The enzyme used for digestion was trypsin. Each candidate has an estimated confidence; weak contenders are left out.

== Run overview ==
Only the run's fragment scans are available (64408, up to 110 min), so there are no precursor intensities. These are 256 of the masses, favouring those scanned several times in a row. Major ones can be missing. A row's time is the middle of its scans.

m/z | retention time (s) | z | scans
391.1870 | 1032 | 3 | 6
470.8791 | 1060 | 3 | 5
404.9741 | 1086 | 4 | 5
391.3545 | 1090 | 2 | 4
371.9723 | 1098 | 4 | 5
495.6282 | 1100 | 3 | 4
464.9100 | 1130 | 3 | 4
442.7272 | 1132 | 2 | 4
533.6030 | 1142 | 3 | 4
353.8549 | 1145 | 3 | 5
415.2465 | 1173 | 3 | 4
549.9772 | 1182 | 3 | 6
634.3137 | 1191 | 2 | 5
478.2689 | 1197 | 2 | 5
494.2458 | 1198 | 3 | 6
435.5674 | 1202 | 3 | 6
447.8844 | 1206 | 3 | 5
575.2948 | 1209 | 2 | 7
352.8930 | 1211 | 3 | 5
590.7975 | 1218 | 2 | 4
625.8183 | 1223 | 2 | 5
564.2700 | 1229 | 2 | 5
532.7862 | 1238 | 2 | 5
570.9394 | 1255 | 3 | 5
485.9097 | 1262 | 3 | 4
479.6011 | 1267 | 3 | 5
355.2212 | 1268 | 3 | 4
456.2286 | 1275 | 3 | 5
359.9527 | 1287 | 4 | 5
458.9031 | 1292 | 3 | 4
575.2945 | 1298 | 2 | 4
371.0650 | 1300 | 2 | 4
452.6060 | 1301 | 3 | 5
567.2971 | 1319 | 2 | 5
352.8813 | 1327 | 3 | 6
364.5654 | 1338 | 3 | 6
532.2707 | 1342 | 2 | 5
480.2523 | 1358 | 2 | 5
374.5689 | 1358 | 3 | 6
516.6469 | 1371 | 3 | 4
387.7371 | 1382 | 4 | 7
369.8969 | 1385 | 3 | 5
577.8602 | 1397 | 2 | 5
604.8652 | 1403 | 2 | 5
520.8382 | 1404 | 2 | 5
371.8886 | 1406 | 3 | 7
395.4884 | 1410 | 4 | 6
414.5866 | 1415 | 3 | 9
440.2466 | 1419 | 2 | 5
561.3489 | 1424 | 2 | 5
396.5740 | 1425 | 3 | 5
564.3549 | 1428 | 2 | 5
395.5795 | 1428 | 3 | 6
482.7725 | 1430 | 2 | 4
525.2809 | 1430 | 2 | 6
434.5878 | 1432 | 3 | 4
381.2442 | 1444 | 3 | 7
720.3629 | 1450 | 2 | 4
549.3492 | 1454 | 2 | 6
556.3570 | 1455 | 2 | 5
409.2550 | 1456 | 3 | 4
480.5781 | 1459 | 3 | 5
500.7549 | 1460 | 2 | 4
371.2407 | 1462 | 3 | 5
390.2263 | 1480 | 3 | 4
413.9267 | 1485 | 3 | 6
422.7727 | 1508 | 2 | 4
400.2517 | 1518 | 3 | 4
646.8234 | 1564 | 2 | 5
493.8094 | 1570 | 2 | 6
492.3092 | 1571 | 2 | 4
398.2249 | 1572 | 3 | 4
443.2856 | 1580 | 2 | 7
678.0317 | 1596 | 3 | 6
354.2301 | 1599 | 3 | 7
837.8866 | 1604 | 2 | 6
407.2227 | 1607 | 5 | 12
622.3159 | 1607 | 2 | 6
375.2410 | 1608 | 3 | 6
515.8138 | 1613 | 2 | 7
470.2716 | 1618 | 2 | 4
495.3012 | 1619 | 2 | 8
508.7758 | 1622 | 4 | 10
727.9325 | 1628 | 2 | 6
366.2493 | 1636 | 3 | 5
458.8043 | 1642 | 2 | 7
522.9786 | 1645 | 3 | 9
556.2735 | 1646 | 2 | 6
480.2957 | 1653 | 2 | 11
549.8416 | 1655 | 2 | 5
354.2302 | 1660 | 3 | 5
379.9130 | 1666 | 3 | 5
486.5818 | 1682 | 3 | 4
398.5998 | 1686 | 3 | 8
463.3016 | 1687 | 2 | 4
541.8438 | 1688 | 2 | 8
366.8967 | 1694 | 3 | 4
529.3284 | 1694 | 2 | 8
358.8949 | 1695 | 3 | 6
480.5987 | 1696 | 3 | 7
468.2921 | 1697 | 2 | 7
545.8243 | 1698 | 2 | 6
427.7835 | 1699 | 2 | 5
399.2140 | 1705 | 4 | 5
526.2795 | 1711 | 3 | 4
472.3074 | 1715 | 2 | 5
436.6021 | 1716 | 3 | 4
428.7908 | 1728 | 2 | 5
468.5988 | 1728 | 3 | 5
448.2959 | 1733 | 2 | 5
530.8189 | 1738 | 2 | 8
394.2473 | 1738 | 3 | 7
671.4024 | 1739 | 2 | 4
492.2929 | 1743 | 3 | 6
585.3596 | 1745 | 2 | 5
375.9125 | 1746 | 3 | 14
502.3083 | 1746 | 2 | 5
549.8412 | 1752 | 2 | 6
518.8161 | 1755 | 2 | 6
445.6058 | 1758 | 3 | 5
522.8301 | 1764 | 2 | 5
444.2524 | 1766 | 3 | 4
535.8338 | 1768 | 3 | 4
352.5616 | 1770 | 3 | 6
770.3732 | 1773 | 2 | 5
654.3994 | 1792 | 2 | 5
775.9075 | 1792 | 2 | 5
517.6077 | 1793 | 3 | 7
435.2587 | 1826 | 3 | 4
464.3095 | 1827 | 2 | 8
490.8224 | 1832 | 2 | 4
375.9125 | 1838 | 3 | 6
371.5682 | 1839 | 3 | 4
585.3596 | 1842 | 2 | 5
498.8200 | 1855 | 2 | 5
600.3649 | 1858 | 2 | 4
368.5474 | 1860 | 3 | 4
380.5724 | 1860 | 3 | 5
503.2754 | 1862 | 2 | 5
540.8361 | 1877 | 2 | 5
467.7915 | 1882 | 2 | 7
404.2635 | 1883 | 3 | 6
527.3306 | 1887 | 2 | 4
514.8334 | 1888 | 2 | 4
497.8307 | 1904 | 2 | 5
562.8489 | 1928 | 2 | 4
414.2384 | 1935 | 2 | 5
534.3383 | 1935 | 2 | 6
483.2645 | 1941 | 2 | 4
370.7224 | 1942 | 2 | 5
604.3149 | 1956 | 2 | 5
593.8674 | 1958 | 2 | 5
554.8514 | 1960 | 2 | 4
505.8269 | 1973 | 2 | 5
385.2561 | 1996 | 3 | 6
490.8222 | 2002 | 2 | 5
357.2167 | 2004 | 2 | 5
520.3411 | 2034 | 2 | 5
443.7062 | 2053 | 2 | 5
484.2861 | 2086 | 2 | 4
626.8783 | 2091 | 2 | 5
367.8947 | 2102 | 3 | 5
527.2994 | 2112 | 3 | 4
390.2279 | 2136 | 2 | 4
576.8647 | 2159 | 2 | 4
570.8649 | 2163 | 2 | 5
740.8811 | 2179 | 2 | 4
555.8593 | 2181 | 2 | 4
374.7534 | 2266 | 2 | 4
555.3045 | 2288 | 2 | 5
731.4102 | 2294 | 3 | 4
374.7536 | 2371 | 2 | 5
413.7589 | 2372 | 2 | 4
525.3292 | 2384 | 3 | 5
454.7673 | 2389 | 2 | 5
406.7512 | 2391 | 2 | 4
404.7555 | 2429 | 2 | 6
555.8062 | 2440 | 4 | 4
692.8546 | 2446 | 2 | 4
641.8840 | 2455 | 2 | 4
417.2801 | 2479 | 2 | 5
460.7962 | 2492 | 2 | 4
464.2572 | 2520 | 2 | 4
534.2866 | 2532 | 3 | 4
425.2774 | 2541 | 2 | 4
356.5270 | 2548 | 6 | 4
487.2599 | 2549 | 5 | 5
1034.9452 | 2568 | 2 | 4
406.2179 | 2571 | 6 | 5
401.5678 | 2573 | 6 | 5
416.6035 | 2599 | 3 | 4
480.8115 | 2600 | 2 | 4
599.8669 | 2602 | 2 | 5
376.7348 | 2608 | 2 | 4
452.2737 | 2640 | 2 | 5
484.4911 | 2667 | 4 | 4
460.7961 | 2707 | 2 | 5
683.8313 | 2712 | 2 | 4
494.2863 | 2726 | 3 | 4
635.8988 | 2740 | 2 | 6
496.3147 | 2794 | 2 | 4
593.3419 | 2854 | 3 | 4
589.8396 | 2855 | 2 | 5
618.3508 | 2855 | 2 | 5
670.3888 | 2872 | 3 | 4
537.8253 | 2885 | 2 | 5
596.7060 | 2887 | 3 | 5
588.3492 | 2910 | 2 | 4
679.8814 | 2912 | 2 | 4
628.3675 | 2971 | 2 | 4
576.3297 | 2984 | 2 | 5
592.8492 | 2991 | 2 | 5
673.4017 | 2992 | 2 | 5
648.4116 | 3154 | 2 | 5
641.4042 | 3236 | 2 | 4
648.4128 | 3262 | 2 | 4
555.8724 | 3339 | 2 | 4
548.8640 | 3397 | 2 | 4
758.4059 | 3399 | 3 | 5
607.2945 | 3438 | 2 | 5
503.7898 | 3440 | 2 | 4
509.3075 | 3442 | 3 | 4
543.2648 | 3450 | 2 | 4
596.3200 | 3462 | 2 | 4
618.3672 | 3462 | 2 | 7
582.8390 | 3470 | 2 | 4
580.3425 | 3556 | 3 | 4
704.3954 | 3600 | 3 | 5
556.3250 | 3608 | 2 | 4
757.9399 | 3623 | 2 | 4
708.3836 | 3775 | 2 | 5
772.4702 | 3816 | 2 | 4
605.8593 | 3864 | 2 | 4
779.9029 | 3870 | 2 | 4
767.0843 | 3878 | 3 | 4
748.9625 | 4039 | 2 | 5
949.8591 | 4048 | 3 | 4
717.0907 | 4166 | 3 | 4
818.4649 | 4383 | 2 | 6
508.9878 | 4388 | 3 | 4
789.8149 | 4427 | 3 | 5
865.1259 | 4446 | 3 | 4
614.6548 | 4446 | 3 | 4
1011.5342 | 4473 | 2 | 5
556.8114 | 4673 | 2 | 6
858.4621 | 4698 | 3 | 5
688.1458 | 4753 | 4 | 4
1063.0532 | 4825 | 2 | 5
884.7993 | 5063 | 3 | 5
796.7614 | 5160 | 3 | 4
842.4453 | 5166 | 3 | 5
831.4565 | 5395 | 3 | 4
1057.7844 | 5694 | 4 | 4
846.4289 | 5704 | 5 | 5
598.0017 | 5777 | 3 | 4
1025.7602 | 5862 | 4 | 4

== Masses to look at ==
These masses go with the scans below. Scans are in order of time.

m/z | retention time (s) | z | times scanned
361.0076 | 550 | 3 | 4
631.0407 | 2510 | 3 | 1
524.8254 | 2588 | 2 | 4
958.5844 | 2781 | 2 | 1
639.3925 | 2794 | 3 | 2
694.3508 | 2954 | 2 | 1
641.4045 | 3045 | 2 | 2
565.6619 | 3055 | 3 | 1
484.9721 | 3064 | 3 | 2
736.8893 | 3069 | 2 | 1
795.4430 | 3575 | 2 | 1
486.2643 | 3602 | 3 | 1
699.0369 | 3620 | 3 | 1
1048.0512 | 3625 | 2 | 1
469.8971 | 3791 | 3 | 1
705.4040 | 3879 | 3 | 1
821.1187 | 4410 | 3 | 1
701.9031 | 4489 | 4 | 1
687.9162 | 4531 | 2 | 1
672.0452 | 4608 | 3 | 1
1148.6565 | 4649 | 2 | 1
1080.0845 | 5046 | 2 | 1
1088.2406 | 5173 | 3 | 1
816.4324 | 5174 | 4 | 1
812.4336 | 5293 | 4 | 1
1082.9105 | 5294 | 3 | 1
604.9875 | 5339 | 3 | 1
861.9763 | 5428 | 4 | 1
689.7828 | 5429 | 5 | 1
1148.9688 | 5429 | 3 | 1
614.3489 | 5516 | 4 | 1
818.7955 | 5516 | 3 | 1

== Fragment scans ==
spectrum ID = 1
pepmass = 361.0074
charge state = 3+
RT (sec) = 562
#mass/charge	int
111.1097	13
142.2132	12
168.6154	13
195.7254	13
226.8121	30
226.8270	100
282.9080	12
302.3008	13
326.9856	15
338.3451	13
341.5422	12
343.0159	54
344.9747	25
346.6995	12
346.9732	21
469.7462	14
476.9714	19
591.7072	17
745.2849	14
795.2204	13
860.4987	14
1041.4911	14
Proposed peptide: no peptide assigned

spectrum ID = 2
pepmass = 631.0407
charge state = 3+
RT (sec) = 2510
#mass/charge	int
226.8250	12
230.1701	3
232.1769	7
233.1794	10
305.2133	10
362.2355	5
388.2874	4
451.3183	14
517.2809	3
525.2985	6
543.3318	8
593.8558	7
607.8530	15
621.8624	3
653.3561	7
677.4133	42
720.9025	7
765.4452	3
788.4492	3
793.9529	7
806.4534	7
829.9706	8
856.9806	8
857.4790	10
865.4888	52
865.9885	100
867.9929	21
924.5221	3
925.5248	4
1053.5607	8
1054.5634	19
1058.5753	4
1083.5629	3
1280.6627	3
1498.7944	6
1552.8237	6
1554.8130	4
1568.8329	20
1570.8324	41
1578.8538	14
Proposed peptide: (tmtpro)-GYQK(tmtpro)EPEK(tmtpro)
Match probability: 99%
Annotated peaks: 451.3183 = y_1, 677.4133 = y_3, 806.4534 = y_4, 765.4452 = y_7 2+, 362.2355 = b_1, 525.2985 = b_2, 653.3561 = b_3, 543.3318 = b_4 2+, 607.8530 = b_5 2+, 720.9025 = b_7 2+, 788.4492 = y_4-H2O, 305.2133 = whole tag

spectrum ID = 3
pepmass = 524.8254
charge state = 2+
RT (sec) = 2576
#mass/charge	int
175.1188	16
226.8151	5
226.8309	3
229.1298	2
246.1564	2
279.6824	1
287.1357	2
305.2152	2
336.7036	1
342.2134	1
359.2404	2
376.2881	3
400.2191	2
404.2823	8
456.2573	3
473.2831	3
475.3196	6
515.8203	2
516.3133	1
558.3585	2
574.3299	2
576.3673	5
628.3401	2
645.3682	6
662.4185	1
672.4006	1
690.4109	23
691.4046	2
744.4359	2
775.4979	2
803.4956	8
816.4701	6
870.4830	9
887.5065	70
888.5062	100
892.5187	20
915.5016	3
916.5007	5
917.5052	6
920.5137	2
Proposed peptide: (tmtpro)-VATNLAR
Match probability: 99%
Annotated peaks: 175.1188 = y_1, 246.1564 = y_2, 359.2404 = y_3, 473.2831 = y_4, 574.3299 = y_5, 645.3682 = y_6, 404.2823 = b_1, 475.3196 = b_2, 576.3673 = b_3, 690.4109 = b_4, 803.4956 = b_5, 229.1298 = y_2-NH3, 342.2134 = y_3-NH3, 456.2573 = y_4-NH3, 628.3401 = y_6-NH3, 558.3585 = b_3-H2O, 672.4006 = b_4-H2O, 376.2881 = a_1, 662.4185 = a_4, 775.4979 = a_5, 515.8203 = p-H2O 2+, 516.3133 = p-NH3 2+, 287.1357 = int ATN, 400.2191 = int ATNL, 305.2152 = whole tag

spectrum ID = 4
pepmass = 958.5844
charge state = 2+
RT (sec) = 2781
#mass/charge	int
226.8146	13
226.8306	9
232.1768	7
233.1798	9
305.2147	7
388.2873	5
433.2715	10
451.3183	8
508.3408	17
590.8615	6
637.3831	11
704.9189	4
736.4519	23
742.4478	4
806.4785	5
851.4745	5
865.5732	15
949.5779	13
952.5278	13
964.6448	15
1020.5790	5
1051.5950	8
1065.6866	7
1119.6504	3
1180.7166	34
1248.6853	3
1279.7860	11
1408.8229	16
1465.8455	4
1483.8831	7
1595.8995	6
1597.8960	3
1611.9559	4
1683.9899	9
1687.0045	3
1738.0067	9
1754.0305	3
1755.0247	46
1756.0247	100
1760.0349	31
Proposed peptide: (tmtpro)-QK(tmtpro)VTDVEGK(tmtpro)
Match probability: 99%
Annotated peaks: 451.3183 = y_1, 508.3408 = y_2, 637.3831 = y_3, 736.4519 = y_4, 851.4745 = y_5, 952.5278 = y_6, 1051.5950 = y_7, 1483.8831 = y_8, 742.4478 = y_8 2+, 433.2715 = b_1, 865.5732 = b_2, 964.6448 = b_3, 1065.6866 = b_4, 1180.7166 = b_5, 590.8615 = b_5 2+, 1279.7860 = b_6, 1408.8229 = b_7, 704.9189 = b_7 2+, 1465.8455 = b_8, 949.5779 = p-H2O 2+, 305.2147 = whole tag

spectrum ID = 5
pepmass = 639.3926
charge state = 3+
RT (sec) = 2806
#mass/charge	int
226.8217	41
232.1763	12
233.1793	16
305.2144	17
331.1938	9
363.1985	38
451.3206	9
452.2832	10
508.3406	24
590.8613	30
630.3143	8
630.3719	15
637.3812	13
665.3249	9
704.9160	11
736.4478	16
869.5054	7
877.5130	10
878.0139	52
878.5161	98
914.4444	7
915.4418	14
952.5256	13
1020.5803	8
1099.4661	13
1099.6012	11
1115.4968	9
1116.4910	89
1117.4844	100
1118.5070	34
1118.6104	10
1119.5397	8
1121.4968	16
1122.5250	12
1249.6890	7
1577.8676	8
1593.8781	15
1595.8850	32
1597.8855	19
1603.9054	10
The same neutral mass as scan 4, at another charge and at about the same time. Recurring here: scan 4's b_5 2+, b_7 2+, y_1, y_2, y_3, y_4 and y_6.
Proposed peptide: (tmtpro)-QK(tmtpro)VTDVEGK(tmtpro)
Match probability: 90%
Annotated peaks: 451.3206 = y_1, 508.3406 = y_2, 637.3812 = y_3, 736.4478 = y_4, 952.5256 = y_6, 590.8613 = b_5 2+, 704.9160 = b_7 2+, 305.2144 = whole tag

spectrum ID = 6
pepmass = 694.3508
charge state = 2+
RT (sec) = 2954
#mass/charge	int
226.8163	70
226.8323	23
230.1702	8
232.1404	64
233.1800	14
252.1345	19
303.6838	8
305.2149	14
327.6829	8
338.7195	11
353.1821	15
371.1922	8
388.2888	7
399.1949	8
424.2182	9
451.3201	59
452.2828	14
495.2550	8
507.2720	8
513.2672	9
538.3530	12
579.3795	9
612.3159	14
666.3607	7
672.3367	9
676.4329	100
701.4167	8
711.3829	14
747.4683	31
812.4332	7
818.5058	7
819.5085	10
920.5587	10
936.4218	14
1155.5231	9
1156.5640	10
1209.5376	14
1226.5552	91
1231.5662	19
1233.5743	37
Proposed peptide: (tmtpro)-FC(cam)VTQTDGR
Match probability: 99%
Annotated peaks: 232.1404 = y_2, 936.4218 = y_8, 452.2828 = b_1, 612.3159 = b_2, 711.3829 = b_3, 812.4332 = b_4, 1156.5640 = b_7, 305.2149 = whole tag

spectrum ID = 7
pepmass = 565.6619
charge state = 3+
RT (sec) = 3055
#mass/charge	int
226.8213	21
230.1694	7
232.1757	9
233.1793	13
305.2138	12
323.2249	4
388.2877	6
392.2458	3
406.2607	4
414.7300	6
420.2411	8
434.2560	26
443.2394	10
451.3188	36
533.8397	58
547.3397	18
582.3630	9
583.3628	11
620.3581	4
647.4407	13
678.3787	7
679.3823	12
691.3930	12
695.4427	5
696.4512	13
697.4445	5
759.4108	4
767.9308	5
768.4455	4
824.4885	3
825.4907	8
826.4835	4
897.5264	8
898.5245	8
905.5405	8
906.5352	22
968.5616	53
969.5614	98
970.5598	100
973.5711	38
Proposed peptide: (tmtpro)-DSLAHGYPVK(tmtpro)
Match probability: 90%
Annotated peaks: 451.3188 = y_1, 647.4407 = y_3, 420.2411 = b_1, 620.3581 = b_3, 691.3930 = b_4, 414.7300 = b_5 2+, 443.2394 = b_6 2+, 392.2458 = a_1, 305.2138 = whole tag

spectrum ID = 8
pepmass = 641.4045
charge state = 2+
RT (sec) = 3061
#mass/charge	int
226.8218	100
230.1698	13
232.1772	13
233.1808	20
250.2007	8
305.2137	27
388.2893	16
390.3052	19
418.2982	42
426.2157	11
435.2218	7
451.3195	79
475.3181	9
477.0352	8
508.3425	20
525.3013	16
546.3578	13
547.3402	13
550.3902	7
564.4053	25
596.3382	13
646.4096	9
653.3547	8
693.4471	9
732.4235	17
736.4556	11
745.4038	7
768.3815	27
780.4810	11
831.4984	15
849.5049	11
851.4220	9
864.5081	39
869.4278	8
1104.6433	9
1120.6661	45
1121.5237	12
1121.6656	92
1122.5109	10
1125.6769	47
Proposed peptide: (tmtpro)-IGAGEVK(tmtpro)
Match probability: 55%
Annotated peaks: 451.3195 = y_1, 550.3902 = y_2, 736.4556 = y_4, 864.5081 = y_6, 418.2982 = b_1, 475.3181 = b_2, 546.3578 = b_3, 732.4235 = b_5, 831.4984 = b_6, 390.3052 = a_1, 305.2137 = whole tag

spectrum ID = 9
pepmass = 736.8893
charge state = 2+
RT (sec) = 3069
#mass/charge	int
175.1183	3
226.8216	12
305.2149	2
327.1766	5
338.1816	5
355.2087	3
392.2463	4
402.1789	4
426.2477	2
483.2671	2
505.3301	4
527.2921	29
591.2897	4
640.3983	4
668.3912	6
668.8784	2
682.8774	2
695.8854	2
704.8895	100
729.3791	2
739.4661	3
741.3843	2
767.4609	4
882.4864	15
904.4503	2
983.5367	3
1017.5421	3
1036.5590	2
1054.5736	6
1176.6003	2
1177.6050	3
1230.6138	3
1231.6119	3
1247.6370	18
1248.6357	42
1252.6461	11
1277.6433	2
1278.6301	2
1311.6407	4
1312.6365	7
Proposed peptide: (tmtpro)-SLYVDTAPM(ox)R
Match probability: 99%
Annotated peaks: 175.1183 = y_1, 591.2897 = y_5, 392.2463 = b_1, 505.3301 = b_2, 668.3912 = b_3, 767.4609 = b_4, 882.4864 = b_5, 983.5367 = b_6, 1054.5736 = b_7, 355.2087 = y_3-CH4SO, 402.1789 = y_3-NH3, 426.2477 = y_4-CH4SO, 527.2921 = y_5-CH4SO, 741.3843 = y_7-CH4SO, 904.4503 = y_8-CH4SO, 1036.5590 = b_7-H2O, 640.3983 = a_3, 739.4661 = a_4, 704.8895 = p-CH4SO 2+, 305.2149 = whole tag

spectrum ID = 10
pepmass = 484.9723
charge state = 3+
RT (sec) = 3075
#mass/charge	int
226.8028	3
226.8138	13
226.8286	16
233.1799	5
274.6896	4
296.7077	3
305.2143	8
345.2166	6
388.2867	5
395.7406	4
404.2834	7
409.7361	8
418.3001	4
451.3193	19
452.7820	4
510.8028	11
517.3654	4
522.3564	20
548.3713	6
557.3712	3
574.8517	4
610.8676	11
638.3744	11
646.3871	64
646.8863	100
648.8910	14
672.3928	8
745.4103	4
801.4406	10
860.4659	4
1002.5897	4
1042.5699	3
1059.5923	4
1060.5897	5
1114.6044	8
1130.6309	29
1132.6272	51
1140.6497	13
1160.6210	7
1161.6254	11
Proposed peptide: (tmtpro)-LRDELAK(tmtpro)
Match probability: 50%
Also possible: (tmtpro)-IRDELAK(tmtpro) 50%
Annotated peaks for the first candidate: 451.3193 = y_1, 522.3564 = y_2, 418.3001 = b_1, 345.2166 = b_3 2+, 409.7361 = b_4 2+, 1002.5897 = b_6, 557.3712 = b_2-NH3, 672.3928 = b_3-NH3, 801.4406 = b_4-NH3, 305.2143 = whole tag

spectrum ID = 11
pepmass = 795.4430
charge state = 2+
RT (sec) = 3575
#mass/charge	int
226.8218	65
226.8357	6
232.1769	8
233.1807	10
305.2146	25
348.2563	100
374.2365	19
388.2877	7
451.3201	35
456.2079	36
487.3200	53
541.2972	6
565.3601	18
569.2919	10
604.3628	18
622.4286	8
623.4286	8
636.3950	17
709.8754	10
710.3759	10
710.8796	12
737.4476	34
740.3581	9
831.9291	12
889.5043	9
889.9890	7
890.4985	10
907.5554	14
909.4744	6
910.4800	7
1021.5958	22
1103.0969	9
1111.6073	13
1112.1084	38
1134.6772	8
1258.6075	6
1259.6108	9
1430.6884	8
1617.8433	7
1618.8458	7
Proposed peptide: (tmtpro)-C(triox)INGITANK(tmtpro)
Match probability: 90%
Annotated peaks: 451.3201 = y_1, 565.3601 = y_2, 636.3950 = y_3, 737.4476 = y_4, 907.5554 = y_6, 1021.5958 = y_7, 1134.6772 = y_8, 456.2079 = b_1, 569.2919 = b_2, 740.3581 = b_4, 541.2972 = a_2, 305.2146 = whole tag

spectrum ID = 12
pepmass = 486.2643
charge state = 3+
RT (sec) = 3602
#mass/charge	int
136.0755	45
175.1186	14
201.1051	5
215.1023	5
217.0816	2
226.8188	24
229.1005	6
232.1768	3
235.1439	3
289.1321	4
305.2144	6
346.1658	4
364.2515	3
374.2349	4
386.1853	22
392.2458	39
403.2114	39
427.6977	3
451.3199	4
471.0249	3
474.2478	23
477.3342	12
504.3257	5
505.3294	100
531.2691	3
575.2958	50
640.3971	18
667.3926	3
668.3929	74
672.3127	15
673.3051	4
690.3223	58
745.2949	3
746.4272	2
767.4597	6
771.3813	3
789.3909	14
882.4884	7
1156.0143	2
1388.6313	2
Compared with scan 9, the neutral mass is about 15.99 Da lighter. Shared peaks include that scan's b_1, b_2, b_3, b_4, b_5 and y_1. Shifted by that mass: that scan's y_5 to 575.2958.
Proposed peptide: (tmtpro)-SLYVDTAPMR
Match probability: 99%
Annotated peaks: 175.1186 = y_1, 403.2114 = y_3, 474.2478 = y_4, 575.2958 = y_5, 690.3223 = y_6, 789.3909 = y_7, 392.2458 = b_1, 505.3294 = b_2, 668.3929 = b_3, 767.4597 = b_4, 882.4884 = b_5, 289.1321 = y_2-NH3, 386.1853 = y_3-NH3, 672.3127 = y_6-H2O, 771.3813 = y_7-H2O, 364.2515 = a_1, 477.3342 = a_2, 640.3971 = a_3, 201.1051 = int PM-CO, 215.1023 = int VD, 217.0816 = int DT, 229.1005 = int PM, 136.0755 = immonium Y, 305.2144 = whole tag

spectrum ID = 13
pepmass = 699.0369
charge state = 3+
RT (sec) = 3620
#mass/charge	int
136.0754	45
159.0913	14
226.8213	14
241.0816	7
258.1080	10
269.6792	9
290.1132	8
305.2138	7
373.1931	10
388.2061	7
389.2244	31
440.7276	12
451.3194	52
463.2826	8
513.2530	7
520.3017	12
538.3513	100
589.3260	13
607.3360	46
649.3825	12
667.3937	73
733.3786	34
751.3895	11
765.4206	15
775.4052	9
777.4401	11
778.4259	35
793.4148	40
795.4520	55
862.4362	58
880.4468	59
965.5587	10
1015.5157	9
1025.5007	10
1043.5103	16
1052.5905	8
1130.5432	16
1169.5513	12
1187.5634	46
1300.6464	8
Proposed peptide: (tmtpro)-GTGSWSYSGIQESK(tmtpro)
Match probability: 99%
Annotated peaks: 451.3194 = y_1, 538.3513 = y_2, 269.6792 = y_2 2+, 667.3937 = y_3, 795.4520 = y_4, 965.5587 = y_6, 1052.5905 = y_7, 463.2826 = b_2, 520.3017 = b_3, 607.3360 = b_4, 793.4148 = b_5, 880.4468 = b_6, 1043.5103 = b_7, 1130.5432 = b_8, 1187.5634 = b_9, 1300.6464 = b_10, 649.3825 = y_3-H2O, 777.4401 = y_4-H2O, 778.4259 = y_4-NH3, 389.2244 = y_4-H2O 2+, 589.3260 = b_4-H2O, 775.4052 = b_5-H2O, 862.4362 = b_6-H2O, 1025.5007 = b_7-H2O, 1169.5513 = b_9-H2O, 765.4206 = a_5, 1015.5157 = a_7, 258.1080 = int QE, 136.0754 = immonium Y, 159.0913 = immonium W, 305.2138 = whole tag

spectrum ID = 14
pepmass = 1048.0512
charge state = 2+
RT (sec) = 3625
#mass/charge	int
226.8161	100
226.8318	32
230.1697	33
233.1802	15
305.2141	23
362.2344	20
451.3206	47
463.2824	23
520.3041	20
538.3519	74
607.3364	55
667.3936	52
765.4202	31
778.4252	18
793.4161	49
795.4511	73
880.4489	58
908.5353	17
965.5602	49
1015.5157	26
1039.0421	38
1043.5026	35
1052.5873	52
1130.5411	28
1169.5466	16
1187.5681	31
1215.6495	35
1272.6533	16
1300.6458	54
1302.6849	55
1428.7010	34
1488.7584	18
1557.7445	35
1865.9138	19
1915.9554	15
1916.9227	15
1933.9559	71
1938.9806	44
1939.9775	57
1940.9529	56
The same neutral mass as scan 13, in a different charge state and at about the same time. Recurring here: that scan's b_9, b_10, y_1, y_2, y_3, y_4, y_6 and y_7.
Proposed peptide: (tmtpro)-GTGSWSYSGIQESK(tmtpro)
Match probability: 99%
Annotated peaks: 451.3206 = y_1, 538.3519 = y_2, 667.3936 = y_3, 795.4511 = y_4, 908.5353 = y_5, 965.5602 = y_6, 1052.5873 = y_7, 1215.6495 = y_8, 1302.6849 = y_9, 1488.7584 = y_10, 362.2344 = b_1, 463.2824 = b_2, 520.3041 = b_3, 607.3364 = b_4, 793.4161 = b_5, 880.4489 = b_6, 1043.5026 = b_7, 1130.5411 = b_8, 1187.5681 = b_9, 1300.6458 = b_10, 1428.7010 = b_11, 1557.7445 = b_12, 778.4252 = y_4-NH3, 1169.5466 = b_9-H2O, 765.4202 = a_5, 1015.5157 = a_7, 1272.6533 = a_10, 1039.0421 = p-H2O 2+, 305.2141 = whole tag

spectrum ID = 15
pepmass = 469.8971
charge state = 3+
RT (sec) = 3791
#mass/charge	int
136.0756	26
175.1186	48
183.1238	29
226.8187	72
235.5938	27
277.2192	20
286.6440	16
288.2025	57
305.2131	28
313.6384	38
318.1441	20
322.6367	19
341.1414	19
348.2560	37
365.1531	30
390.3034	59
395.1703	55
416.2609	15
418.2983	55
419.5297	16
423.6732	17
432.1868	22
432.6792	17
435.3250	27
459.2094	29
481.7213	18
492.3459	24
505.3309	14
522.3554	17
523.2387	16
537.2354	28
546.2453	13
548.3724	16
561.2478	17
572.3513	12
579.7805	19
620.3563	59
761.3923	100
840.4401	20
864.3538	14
Proposed peptide: none found

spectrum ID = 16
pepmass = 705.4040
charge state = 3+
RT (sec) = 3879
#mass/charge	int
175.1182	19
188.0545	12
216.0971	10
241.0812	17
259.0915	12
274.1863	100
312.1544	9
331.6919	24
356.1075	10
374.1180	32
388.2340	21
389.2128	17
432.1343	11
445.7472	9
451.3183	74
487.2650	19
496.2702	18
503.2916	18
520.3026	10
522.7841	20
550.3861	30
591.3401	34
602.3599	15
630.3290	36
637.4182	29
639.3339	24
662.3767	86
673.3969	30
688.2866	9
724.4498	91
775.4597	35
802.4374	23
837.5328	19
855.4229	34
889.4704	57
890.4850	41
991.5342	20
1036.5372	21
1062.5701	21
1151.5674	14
Proposed peptide: (tmtpro)-TNAALDTANTISSVK(tmtpro)
Match probability: 99%
Annotated peaks: 451.3183 = y_1, 550.3861 = y_2, 637.4182 = y_3, 724.4498 = y_4, 837.5328 = y_5, 520.3026 = b_2, 591.3401 = b_3, 662.3767 = b_4, 775.4597 = b_5, 890.4850 = b_6, 991.5342 = b_7, 1062.5701 = b_8, 216.0971 = int NT

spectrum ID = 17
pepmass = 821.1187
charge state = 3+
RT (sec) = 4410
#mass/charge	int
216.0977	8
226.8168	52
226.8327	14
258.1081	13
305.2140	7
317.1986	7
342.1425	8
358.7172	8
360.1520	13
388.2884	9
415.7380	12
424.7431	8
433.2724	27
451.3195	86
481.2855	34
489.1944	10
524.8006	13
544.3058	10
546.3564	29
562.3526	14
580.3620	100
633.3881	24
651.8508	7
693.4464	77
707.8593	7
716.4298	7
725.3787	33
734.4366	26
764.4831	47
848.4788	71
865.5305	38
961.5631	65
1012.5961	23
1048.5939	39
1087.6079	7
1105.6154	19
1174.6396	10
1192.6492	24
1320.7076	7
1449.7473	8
Proposed peptide: (tmtpro)-QLSTNLSGSQEFTALEK(tmtpro)
Match probability: 99%
Annotated peaks: 451.3195 = y_1, 580.3620 = y_2, 693.4464 = y_3, 764.4831 = y_4, 865.5305 = y_5, 1012.5961 = y_6, 433.2724 = b_1, 546.3564 = b_2, 633.3881 = b_3, 734.4366 = b_4, 848.4788 = b_5, 961.5631 = b_6, 1048.5939 = b_7, 1105.6154 = b_8, 1192.6492 = b_9, 1320.7076 = b_10, 1449.7473 = b_11, 562.3526 = y_2-H2O, 716.4298 = b_4-H2O, 1087.6079 = b_8-H2O, 1174.6396 = b_9-H2O, 216.0977 = int TN, 258.1081 = int QE, 360.1520 = int SGSQ, 305.2140 = whole tag

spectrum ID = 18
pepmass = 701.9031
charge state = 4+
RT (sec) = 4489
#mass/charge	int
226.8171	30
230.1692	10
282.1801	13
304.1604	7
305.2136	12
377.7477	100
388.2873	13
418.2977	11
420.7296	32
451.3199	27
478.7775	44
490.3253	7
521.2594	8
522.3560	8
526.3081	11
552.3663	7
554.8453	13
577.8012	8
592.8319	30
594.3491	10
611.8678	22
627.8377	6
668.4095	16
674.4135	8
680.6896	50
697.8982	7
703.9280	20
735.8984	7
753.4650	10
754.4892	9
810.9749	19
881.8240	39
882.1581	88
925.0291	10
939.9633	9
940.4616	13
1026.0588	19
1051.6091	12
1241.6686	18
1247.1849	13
Proposed peptide: (tmtpro)-LEK(tmtpro)ENLAVDLDSDFRK(tmtpro)
Match probability: 99%
Annotated peaks: 451.3199 = y_1, 754.4892 = y_3, 377.7477 = y_3 2+, 478.7775 = y_5 2+, 592.8319 = y_7 2+, 418.2977 = b_1, 490.3253 = b_3 2+, 554.8453 = b_4 2+, 611.8678 = b_5 2+, 668.4095 = b_6 2+, 703.9280 = b_7 2+, 753.4650 = b_8 2+, 810.9749 = b_9 2+, 925.0291 = b_11 2+, 1026.0588 = b_13 2+, 305.2136 = whole tag

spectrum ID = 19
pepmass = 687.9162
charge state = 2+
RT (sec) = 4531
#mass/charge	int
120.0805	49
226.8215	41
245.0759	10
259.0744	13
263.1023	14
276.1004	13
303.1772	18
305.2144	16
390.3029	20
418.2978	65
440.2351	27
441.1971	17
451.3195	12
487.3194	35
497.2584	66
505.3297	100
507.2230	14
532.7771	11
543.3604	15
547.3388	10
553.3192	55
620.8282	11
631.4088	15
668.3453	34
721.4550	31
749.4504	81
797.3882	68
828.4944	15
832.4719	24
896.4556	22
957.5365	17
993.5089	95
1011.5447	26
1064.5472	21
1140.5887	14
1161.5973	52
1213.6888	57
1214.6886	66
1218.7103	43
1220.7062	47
Proposed peptide: (tmtpro)-IEVGELVGVR
Match probability: 90%
Annotated peaks: 543.3604 = y_5, 828.4944 = y_8, 957.5365 = y_9, 418.2978 = b_1, 547.3388 = b_2, 832.4719 = b_5, 390.3029 = a_1, 305.2144 = whole tag
Likely interfering peptide: (tmtpro)-LSPFFDEM(ox)QATPAPVEDIHGAR, charge 4, m/z 687.85; its peaks: 303.1772 = y_3, 440.2351 = y_4, 505.3297 = b_2, 553.3192 = y_5, 668.3453 = y_6, 749.4504 = b_4, 797.3882 = y_7, 896.4556 = y_8, 993.5089 = y_9, 1011.5447 = b_6, 1064.5472 = y_10, 1140.5887 = b_7, 1161.5973 = y_11

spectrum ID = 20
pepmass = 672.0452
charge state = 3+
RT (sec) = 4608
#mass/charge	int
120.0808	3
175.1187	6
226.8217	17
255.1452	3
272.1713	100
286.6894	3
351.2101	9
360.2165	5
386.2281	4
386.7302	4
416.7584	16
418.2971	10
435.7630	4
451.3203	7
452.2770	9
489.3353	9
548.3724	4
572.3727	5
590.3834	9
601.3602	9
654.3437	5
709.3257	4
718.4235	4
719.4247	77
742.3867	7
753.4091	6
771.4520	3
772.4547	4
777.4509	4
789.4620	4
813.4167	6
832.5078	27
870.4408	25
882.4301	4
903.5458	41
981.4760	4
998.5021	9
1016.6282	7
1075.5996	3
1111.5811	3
Proposed peptide: (tmtpro)-LATELALQGAAGNIDPR
Match probability: 99%
Annotated peaks: 175.1187 = y_1, 272.1713 = y_2, 742.3867 = y_7, 813.4167 = y_8, 870.4408 = y_9, 998.5021 = y_10, 1111.5811 = y_11, 418.2971 = b_1, 489.3353 = b_2, 590.3834 = b_3, 719.4247 = b_4, 832.5078 = b_5, 903.5458 = b_6, 1016.6282 = b_7, 255.1452 = y_2-NH3, 981.4760 = y_10-NH3, 572.3727 = b_3-H2O

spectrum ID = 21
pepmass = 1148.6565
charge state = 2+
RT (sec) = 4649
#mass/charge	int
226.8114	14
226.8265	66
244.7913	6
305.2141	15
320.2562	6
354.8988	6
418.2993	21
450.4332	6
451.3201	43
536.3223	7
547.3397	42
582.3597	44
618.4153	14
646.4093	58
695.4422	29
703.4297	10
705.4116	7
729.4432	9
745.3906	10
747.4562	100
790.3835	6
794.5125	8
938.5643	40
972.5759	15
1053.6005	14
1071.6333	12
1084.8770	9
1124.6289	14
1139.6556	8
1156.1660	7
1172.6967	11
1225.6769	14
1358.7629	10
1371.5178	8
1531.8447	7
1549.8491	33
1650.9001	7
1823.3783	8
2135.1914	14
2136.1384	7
Proposed peptide: (tmtpro)-LEVTPQVTADGSVIMK(tmtpro)
Match probability: 99%
Annotated peaks: 451.3201 = y_1, 582.3597 = y_2, 695.4422 = y_3, 794.5125 = y_4, 938.5643 = y_6, 1053.6005 = y_7, 1124.6289 = y_8, 1225.6769 = y_9, 1549.8491 = y_12, 1650.9001 = y_13, 418.2993 = b_1, 547.3397 = b_2, 646.4093 = b_3, 747.4562 = b_4, 972.5759 = b_6, 1071.6333 = b_7, 1172.6967 = b_8, 1358.7629 = b_10, 1531.8447 = y_12-H2O, 729.4432 = b_4-H2O, 618.4153 = a_3, 1139.6556 = p-H2O 2+, 305.2141 = whole tag

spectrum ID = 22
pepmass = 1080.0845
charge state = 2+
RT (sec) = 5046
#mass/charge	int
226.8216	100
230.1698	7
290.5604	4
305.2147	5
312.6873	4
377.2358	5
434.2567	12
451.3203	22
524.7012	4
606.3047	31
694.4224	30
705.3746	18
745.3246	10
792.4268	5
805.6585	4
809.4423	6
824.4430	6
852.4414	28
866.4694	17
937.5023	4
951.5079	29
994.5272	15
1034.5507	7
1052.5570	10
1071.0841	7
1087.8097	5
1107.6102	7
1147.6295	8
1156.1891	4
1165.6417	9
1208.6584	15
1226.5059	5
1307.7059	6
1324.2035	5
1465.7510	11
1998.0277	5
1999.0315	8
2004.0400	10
Proposed peptide: (tmtpro)-EGDVFVTLGAGDGWK(tmtpro)
Match probability: 99%
Annotated peaks: 451.3203 = y_1, 694.4224 = y_3, 809.4423 = y_4, 866.4694 = y_5, 937.5023 = y_6, 994.5272 = y_7, 1107.6102 = y_8, 1208.6584 = y_9, 434.2567 = b_1, 606.3047 = b_3, 705.3746 = b_4, 852.4414 = b_5, 951.5079 = b_6, 1052.5570 = b_7, 1165.6417 = b_8, 1465.7510 = b_12, 792.4268 = y_4-NH3, 1034.5507 = b_7-H2O, 1147.6295 = b_8-H2O, 824.4430 = a_5, 1071.0841 = p-H2O 2+, 305.2147 = whole tag

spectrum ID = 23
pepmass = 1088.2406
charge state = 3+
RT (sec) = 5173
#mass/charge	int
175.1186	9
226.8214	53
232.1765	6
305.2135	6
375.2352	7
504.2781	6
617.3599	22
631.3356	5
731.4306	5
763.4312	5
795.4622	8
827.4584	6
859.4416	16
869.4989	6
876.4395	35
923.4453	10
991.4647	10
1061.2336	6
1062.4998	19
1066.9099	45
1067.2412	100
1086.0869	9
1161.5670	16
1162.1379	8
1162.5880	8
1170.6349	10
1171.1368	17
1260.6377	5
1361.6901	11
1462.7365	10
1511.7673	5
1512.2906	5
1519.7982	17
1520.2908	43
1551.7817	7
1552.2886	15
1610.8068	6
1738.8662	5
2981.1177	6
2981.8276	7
Proposed peptide: (tmtpro)-M(ox)NELDGIK(tmtpro)QFTTVVADSGDIESIR
Match probability: 99%
Annotated peaks: 175.1186 = y_1, 375.2352 = y_3, 504.2781 = y_4, 617.3599 = y_5, 876.4395 = y_8, 991.4647 = y_9, 1062.4998 = y_10, 1161.5670 = y_11, 1260.6377 = y_12, 1361.6901 = y_13, 1462.7365 = y_14, 1170.6349 = y_19 2+, 923.4453 = b_5, 763.4312 = b_8 2+, 827.4584 = b_9 2+, 1162.1379 = y_19-NH3 2+, 631.3356 = b_3-CH4SO, 859.4416 = b_5-CH4SO, 1066.9099 = p-CH4SO 3+, 305.2135 = whole tag, 1067.2412 = p-CH4SO 3+ isotope, 1171.1368 = y_19 2+ isotope

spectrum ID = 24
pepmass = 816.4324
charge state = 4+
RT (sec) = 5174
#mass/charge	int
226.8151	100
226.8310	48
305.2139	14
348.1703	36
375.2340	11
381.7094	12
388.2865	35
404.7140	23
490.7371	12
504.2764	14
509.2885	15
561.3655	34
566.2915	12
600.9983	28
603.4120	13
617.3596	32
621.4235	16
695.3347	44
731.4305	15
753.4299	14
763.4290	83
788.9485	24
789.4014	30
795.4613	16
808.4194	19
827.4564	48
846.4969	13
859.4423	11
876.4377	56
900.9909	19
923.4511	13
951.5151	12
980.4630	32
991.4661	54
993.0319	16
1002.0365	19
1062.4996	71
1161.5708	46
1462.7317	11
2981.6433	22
The same neutral mass as scan 23, in a different charge state and at about the same time. Recurring here: scan 23's y_3, y_4, y_5, y_8, y_9, y_10, y_11 and y_14.
Proposed peptide: (tmtpro)-M(ox)NELDGIK(tmtpro)QFTTVVADSGDIESIR
Match probability: 99%
Annotated peaks: 375.2340 = y_3, 504.2764 = y_4, 617.3596 = y_5, 789.4014 = y_7, 876.4377 = y_8, 991.4661 = y_9, 1062.4996 = y_10, 1161.5708 = y_11, 1462.7317 = y_14, 566.2915 = b_2, 695.3347 = b_3, 808.4194 = b_4, 923.4511 = b_5, 980.4630 = b_6, 763.4290 = b_8 2+, 827.4564 = b_9 2+, 900.9909 = b_10 2+, 951.5151 = b_11 2+, 1002.0365 = b_12 2+, 859.4423 = b_5-CH4SO, 993.0319 = b_12-H2O 2+, 561.3655 = int K(tmtpro)Q, 603.4120 = int GIK(tmtpro), 305.2139 = whole tag

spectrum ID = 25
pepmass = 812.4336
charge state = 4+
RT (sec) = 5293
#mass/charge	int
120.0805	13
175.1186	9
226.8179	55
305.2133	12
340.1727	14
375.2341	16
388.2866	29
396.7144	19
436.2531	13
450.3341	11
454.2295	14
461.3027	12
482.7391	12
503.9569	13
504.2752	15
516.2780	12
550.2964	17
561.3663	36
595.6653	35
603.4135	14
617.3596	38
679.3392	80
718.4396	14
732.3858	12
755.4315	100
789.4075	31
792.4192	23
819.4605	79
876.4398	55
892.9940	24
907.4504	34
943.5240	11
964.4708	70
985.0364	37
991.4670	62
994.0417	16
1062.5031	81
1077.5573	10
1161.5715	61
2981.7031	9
Compared with scan 23, the neutral mass is about 15.99 Da lighter. The peaks in common include scan 23's y_1, y_3, y_4, y_5, y_8, y_9, y_10 and y_11. Moved by the same mass, divided by the ion's charge: that scan's b_5 to 907.4504, b_8 2+ to 755.4315, b_9 2+ to 819.4605.
Proposed peptide: (tmtpro)-MNELDGIK(tmtpro)QFTTVVADSGDIESIR
Match probability: 99%
Annotated peaks: 175.1186 = y_1, 375.2341 = y_3, 504.2752 = y_4, 617.3596 = y_5, 732.3858 = y_6, 789.4075 = y_7, 876.4398 = y_8, 991.4670 = y_9, 1062.5031 = y_10, 1161.5715 = y_11, 436.2531 = b_1, 550.2964 = b_2, 679.3392 = b_3, 792.4192 = b_4, 907.4504 = b_5, 964.4708 = b_6, 1077.5573 = b_7, 755.4315 = b_8 2+, 819.4605 = b_9 2+, 892.9940 = b_10 2+, 943.5240 = b_11 2+, 994.0417 = b_12 2+, 985.0364 = b_12-H2O 2+, 561.3663 = int K(tmtpro)Q, 603.4135 = int GIK(tmtpro), 718.4396 = int DGIK(tmtpro), 120.0805 = immonium F, 305.2133 = whole tag

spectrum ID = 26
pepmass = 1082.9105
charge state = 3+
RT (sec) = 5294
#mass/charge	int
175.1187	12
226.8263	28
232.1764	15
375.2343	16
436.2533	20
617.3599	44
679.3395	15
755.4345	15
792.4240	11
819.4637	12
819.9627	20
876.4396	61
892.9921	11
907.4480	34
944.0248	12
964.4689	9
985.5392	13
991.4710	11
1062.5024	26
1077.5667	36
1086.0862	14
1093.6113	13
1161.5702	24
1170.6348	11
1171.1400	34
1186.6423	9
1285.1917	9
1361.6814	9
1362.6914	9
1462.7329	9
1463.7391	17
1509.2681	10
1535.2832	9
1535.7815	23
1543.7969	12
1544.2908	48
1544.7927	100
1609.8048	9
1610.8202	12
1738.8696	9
Same neutral mass as scan 25, in a different charge state and at about the same time. The peaks in common include scan 25's b_10 2+, y_1, y_3, y_5, y_8, y_9, y_10 and y_11.
Proposed peptide: (tmtpro)-MNELDGIK(tmtpro)QFTTVVADSGDIESIR
Match probability: 99%
Annotated peaks: 175.1187 = y_1, 375.2343 = y_3, 617.3599 = y_5, 876.4396 = y_8, 991.4710 = y_9, 1062.5024 = y_10, 1161.5702 = y_11, 1361.6814 = y_13, 1462.7329 = y_14, 1609.8048 = y_15, 1170.6348 = y_19 2+, 436.2533 = b_1, 679.3395 = b_3, 792.4240 = b_4, 907.4480 = b_5, 964.4689 = b_6, 755.4345 = b_8 2+, 819.4637 = b_9 2+, 892.9921 = b_10 2+, 819.9627 = b_9 2+ isotope, 1362.6914 = y_13 isotope, 1610.8202 = y_15 isotope

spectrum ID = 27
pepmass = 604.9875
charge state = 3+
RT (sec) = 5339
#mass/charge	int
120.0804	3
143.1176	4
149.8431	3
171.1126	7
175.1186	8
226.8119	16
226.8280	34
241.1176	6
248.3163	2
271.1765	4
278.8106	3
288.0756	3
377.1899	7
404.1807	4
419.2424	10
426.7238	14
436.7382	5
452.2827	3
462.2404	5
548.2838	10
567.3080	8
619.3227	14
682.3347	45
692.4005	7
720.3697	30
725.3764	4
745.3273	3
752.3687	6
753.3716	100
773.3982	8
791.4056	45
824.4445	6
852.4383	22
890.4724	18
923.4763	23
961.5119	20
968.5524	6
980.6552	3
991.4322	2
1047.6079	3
Proposed peptide: (tmtpro)-FDDAVAVATAEMLR
Match probability: 99%
Annotated peaks: 175.1186 = y_1, 419.2424 = y_3, 548.2838 = y_4, 619.3227 = y_5, 720.3697 = y_6, 791.4056 = y_7, 890.4724 = y_8, 961.5119 = y_9, 452.2827 = b_1, 567.3080 = b_2, 682.3347 = b_3, 753.3716 = b_4, 852.4383 = b_5, 923.4763 = b_6, 271.1765 = y_2-NH3, 773.3982 = y_7-H2O, 436.7382 = y_8-H2O 2+, 725.3764 = a_4, 824.4445 = a_5, 143.1176 = int AV-CO, 171.1126 = int AV, 120.0804 = immonium F

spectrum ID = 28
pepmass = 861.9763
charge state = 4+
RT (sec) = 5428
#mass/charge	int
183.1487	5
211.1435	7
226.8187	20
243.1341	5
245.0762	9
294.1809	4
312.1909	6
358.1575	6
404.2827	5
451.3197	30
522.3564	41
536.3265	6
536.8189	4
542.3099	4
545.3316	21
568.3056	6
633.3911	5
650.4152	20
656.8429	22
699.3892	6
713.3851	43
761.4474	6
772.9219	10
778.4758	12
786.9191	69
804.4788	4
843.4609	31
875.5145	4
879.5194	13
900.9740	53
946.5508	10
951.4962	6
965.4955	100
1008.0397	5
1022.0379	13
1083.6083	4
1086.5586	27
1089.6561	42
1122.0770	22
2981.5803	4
Proposed peptide: (tmtpro)-VGLTEAAHGGDLFLDEIEALPLTQQAK(tmtpro)
Match probability: 99%
Annotated peaks: 451.3197 = y_1, 522.3564 = y_2, 650.4152 = y_3, 778.4758 = y_4, 879.5194 = y_5, 1089.6561 = y_7, 545.3316 = y_7 2+, 404.2827 = b_1, 804.4788 = b_5, 875.5145 = b_6, 946.5508 = b_7, 1083.6083 = b_8, 542.3099 = b_8 2+, 656.8429 = b_11 2+, 713.3851 = b_12 2+, 786.9191 = b_13 2+, 843.4609 = b_14 2+, 900.9740 = b_15 2+, 965.4955 = b_16 2+, 1022.0379 = b_17 2+, 1086.5586 = b_18 2+, 1122.0770 = b_19 2+, 633.3911 = y_3-NH3, 761.4474 = y_4-NH3, 536.3265 = y_7-H2O 2+, 536.8189 = y_7-NH3 2+, 183.1487 = int LP-CO, 211.1435 = int LP, 243.1341 = int EI, 245.0762 = int DE, 294.1809 = int PLT-H2O, 312.1909 = int PLT, 358.1575 = int LDE, 568.3056 = int PLTQQ

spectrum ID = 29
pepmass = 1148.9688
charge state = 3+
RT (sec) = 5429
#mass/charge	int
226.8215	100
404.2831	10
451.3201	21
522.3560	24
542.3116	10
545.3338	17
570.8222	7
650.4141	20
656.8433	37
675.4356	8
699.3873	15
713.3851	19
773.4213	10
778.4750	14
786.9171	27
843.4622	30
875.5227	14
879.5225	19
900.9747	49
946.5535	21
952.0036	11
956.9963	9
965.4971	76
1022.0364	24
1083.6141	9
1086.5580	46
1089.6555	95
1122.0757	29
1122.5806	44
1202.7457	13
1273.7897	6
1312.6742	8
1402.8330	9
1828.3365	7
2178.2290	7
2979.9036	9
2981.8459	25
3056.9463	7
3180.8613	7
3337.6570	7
The same neutral mass as scan 28, in a different charge state and at about the same time. Recurring here: scan 28's b_19 2+, y_1, y_2, y_3, y_4, y_5, y_7 and y_7 2+.
Proposed peptide: (tmtpro)-VGLTEAAHGGDLFLDEIEALPLTQQAK(tmtpro)
Match probability: 99%
Annotated peaks: 451.3201 = y_1, 522.3560 = y_2, 650.4141 = y_3, 778.4750 = y_4, 879.5225 = y_5, 1089.6555 = y_7, 545.3338 = y_7 2+, 1202.7457 = y_8, 1273.7897 = y_9, 1402.8330 = y_10, 404.2831 = b_1, 675.4356 = b_4, 875.5227 = b_6, 946.5535 = b_7, 1083.6141 = b_8, 542.3116 = b_8 2+, 570.8222 = b_9 2+, 1312.6742 = b_11, 656.8433 = b_11 2+, 713.3851 = b_12 2+, 786.9171 = b_13 2+, 843.4622 = b_14 2+, 900.9747 = b_15 2+, 965.4971 = b_16 2+, 1022.0364 = b_17 2+, 1086.5580 = b_18 2+, 1122.0757 = b_19 2+, 1122.5806 = b_19 2+ isotope

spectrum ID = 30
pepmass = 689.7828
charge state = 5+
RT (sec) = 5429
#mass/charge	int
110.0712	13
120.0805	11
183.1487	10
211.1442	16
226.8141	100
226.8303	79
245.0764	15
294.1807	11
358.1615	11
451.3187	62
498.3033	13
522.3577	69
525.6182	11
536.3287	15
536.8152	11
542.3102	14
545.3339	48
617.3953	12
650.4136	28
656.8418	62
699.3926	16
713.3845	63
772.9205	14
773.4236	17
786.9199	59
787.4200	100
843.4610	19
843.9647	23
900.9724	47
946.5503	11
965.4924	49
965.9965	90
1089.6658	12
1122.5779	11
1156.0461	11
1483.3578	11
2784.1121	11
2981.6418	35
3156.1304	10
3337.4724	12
Same neutral mass as scan 28, in a different charge state and at about the same time. The peaks in common include scan 28's b_14 2+, b_15 2+, b_16 2+, y_1, y_2, y_3, y_7 and y_7 2+.
Proposed peptide: (tmtpro)-VGLTEAAHGGDLFLDEIEALPLTQQAK(tmtpro)
Match probability: 90%
Annotated peaks: 451.3187 = y_1, 522.3577 = y_2, 650.4136 = y_3, 1089.6658 = y_7, 545.3339 = y_7 2+, 946.5503 = b_7, 542.3102 = b_8 2+, 656.8418 = b_11 2+, 713.3845 = b_12 2+, 786.9199 = b_13 2+, 843.4610 = b_14 2+, 900.9724 = b_15 2+, 965.4924 = b_16 2+, 536.3287 = y_7-H2O 2+, 536.8152 = y_7-NH3 2+, 183.1487 = int LP-CO, 211.1442 = int LP, 245.0764 = int DE, 358.1615 = int LDE, 110.0712 = immonium H, 120.0805 = immonium F, 787.4200 = b_13 2+ isotope, 843.9647 = b_14 2+ isotope, 965.9965 = b_16 2+ isotope

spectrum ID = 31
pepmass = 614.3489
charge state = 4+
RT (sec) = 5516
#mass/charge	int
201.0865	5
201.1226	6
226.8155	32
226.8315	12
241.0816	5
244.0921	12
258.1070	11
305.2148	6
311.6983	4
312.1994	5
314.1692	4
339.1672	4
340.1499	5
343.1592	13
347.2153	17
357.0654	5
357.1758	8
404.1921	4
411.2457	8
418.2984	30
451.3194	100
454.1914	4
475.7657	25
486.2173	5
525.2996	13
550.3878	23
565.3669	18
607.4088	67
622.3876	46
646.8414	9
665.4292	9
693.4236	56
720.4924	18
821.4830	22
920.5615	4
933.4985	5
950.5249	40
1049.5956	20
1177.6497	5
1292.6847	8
Proposed peptide: (tmtpro)-IFGAQEVQDIEAELGVK(tmtpro)
Match probability: 99%
Annotated peaks: 451.3194 = y_1, 550.3878 = y_2, 607.4088 = y_3, 720.4924 = y_4, 418.2984 = b_1, 565.3669 = b_2, 622.3876 = b_3, 693.4236 = b_4, 821.4830 = b_5, 950.5249 = b_6, 1049.5956 = b_7, 1177.6497 = b_8, 1292.6847 = b_9, 933.4985 = b_6-NH3, 665.4292 = a_4, 201.0865 = int EA, 244.0921 = int QD, 258.1070 = int QE, 314.1692 = int IEA, 339.1672 = int QEV-H2O, 343.1592 = int VQD, 357.1758 = int QEV, 404.1921 = int FGAQ, 486.2173 = int QDIE, 305.2148 = whole tag

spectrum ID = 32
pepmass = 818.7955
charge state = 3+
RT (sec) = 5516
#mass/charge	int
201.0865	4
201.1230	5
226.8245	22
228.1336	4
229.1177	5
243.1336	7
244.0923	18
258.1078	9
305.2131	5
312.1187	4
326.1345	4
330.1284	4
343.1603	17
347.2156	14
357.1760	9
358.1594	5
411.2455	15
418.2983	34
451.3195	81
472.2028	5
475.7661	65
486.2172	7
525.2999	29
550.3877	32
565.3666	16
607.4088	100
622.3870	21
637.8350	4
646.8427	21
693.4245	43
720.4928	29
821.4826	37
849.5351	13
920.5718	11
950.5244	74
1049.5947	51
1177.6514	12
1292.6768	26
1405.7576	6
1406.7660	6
The same neutral mass as scan 31, in a different charge state and at about the same time. Recurring here: that scan's b_6, b_7, b_8, b_9, y_1, y_2, y_3 and y_4.
Proposed peptide: (tmtpro)-IFGAQEVQDIEAELGVK(tmtpro)
Match probability: 99%
Annotated peaks: 451.3195 = y_1, 550.3877 = y_2, 607.4088 = y_3, 720.4928 = y_4, 849.5351 = y_5, 920.5718 = y_6, 418.2983 = b_1, 565.3666 = b_2, 622.3870 = b_3, 693.4245 = b_4, 821.4826 = b_5, 950.5244 = b_6, 1049.5947 = b_7, 1177.6514 = b_8, 1292.6768 = b_9, 1405.7576 = b_10, 201.0865 = int EA, 201.1230 = int EV-CO, 228.1336 = int VQ, 229.1177 = int EV, 243.1336 = int IE, 244.0923 = int QD, 258.1078 = int QE, 312.1187 = int EAE-H2O, 330.1284 = int EAE, 343.1603 = int VQD, 357.1760 = int QEV, 358.1594 = int DIE, 472.2028 = int EVQD, 486.2172 = int QDIE, 305.2131 = whole tag, 1406.7660 = b_10 isotope

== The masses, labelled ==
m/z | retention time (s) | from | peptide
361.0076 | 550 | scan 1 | no label
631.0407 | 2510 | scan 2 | (tmtpro)-GYQK(tmtpro)EPEK(tmtpro)
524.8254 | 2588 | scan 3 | (tmtpro)-VATNLAR
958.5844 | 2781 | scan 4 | (tmtpro)-QK(tmtpro)VTDVEGK(tmtpro)
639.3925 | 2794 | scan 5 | (tmtpro)-QK(tmtpro)VTDVEGK(tmtpro)
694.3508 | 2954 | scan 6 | (tmtpro)-FC(cam)VTQTDGR
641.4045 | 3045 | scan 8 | (tmtpro)-IGAGEVK(tmtpro) (uncertain)
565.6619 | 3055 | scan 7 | (tmtpro)-DSLAHGYPVK(tmtpro)
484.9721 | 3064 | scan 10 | (tmtpro)-LRDELAK(tmtpro) (I or L uncertain)
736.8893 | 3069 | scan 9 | (tmtpro)-SLYVDTAPM(ox)R
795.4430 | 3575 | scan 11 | (tmtpro)-C(triox)INGITANK(tmtpro)
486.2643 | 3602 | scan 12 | (tmtpro)-SLYVDTAPMR
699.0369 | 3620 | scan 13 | (tmtpro)-GTGSWSYSGIQESK(tmtpro)
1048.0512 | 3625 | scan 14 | (tmtpro)-GTGSWSYSGIQESK(tmtpro)
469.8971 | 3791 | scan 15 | no label
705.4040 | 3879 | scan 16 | (tmtpro)-TNAALDTANTISSVK(tmtpro)
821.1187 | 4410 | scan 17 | (tmtpro)-QLSTNLSGSQEFTALEK(tmtpro)
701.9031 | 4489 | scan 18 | (tmtpro)-LEK(tmtpro)ENLAVDLDSDFRK(tmtpro)
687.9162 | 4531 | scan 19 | (tmtpro)-IEVGELVGVR
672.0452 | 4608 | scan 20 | (tmtpro)-LATELALQGAAGNIDPR
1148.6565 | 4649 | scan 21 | (tmtpro)-LEVTPQVTADGSVIMK(tmtpro)
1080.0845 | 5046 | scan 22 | (tmtpro)-EGDVFVTLGAGDGWK(tmtpro)
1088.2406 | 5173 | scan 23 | (tmtpro)-M(ox)NELDGIK(tmtpro)QFTTVVADSGDIESIR
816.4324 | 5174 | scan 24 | (tmtpro)-M(ox)NELDGIK(tmtpro)QFTTVVADSGDIESIR
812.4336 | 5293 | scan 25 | (tmtpro)-MNELDGIK(tmtpro)QFTTVVADSGDIESIR
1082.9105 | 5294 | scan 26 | (tmtpro)-MNELDGIK(tmtpro)QFTTVVADSGDIESIR
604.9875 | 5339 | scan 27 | (tmtpro)-FDDAVAVATAEMLR
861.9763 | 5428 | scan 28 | (tmtpro)-VGLTEAAHGGDLFLDEIEALPLTQQAK(tmtpro)
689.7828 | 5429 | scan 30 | (tmtpro)-VGLTEAAHGGDLFLDEIEALPLTQQAK(tmtpro)
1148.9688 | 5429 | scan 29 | (tmtpro)-VGLTEAAHGGDLFLDEIEALPLTQQAK(tmtpro)
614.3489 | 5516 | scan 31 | (tmtpro)-IFGAQEVQDIEAELGVK(tmtpro)
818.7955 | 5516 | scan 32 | (tmtpro)-IFGAQEVQDIEAELGVK(tmtpro)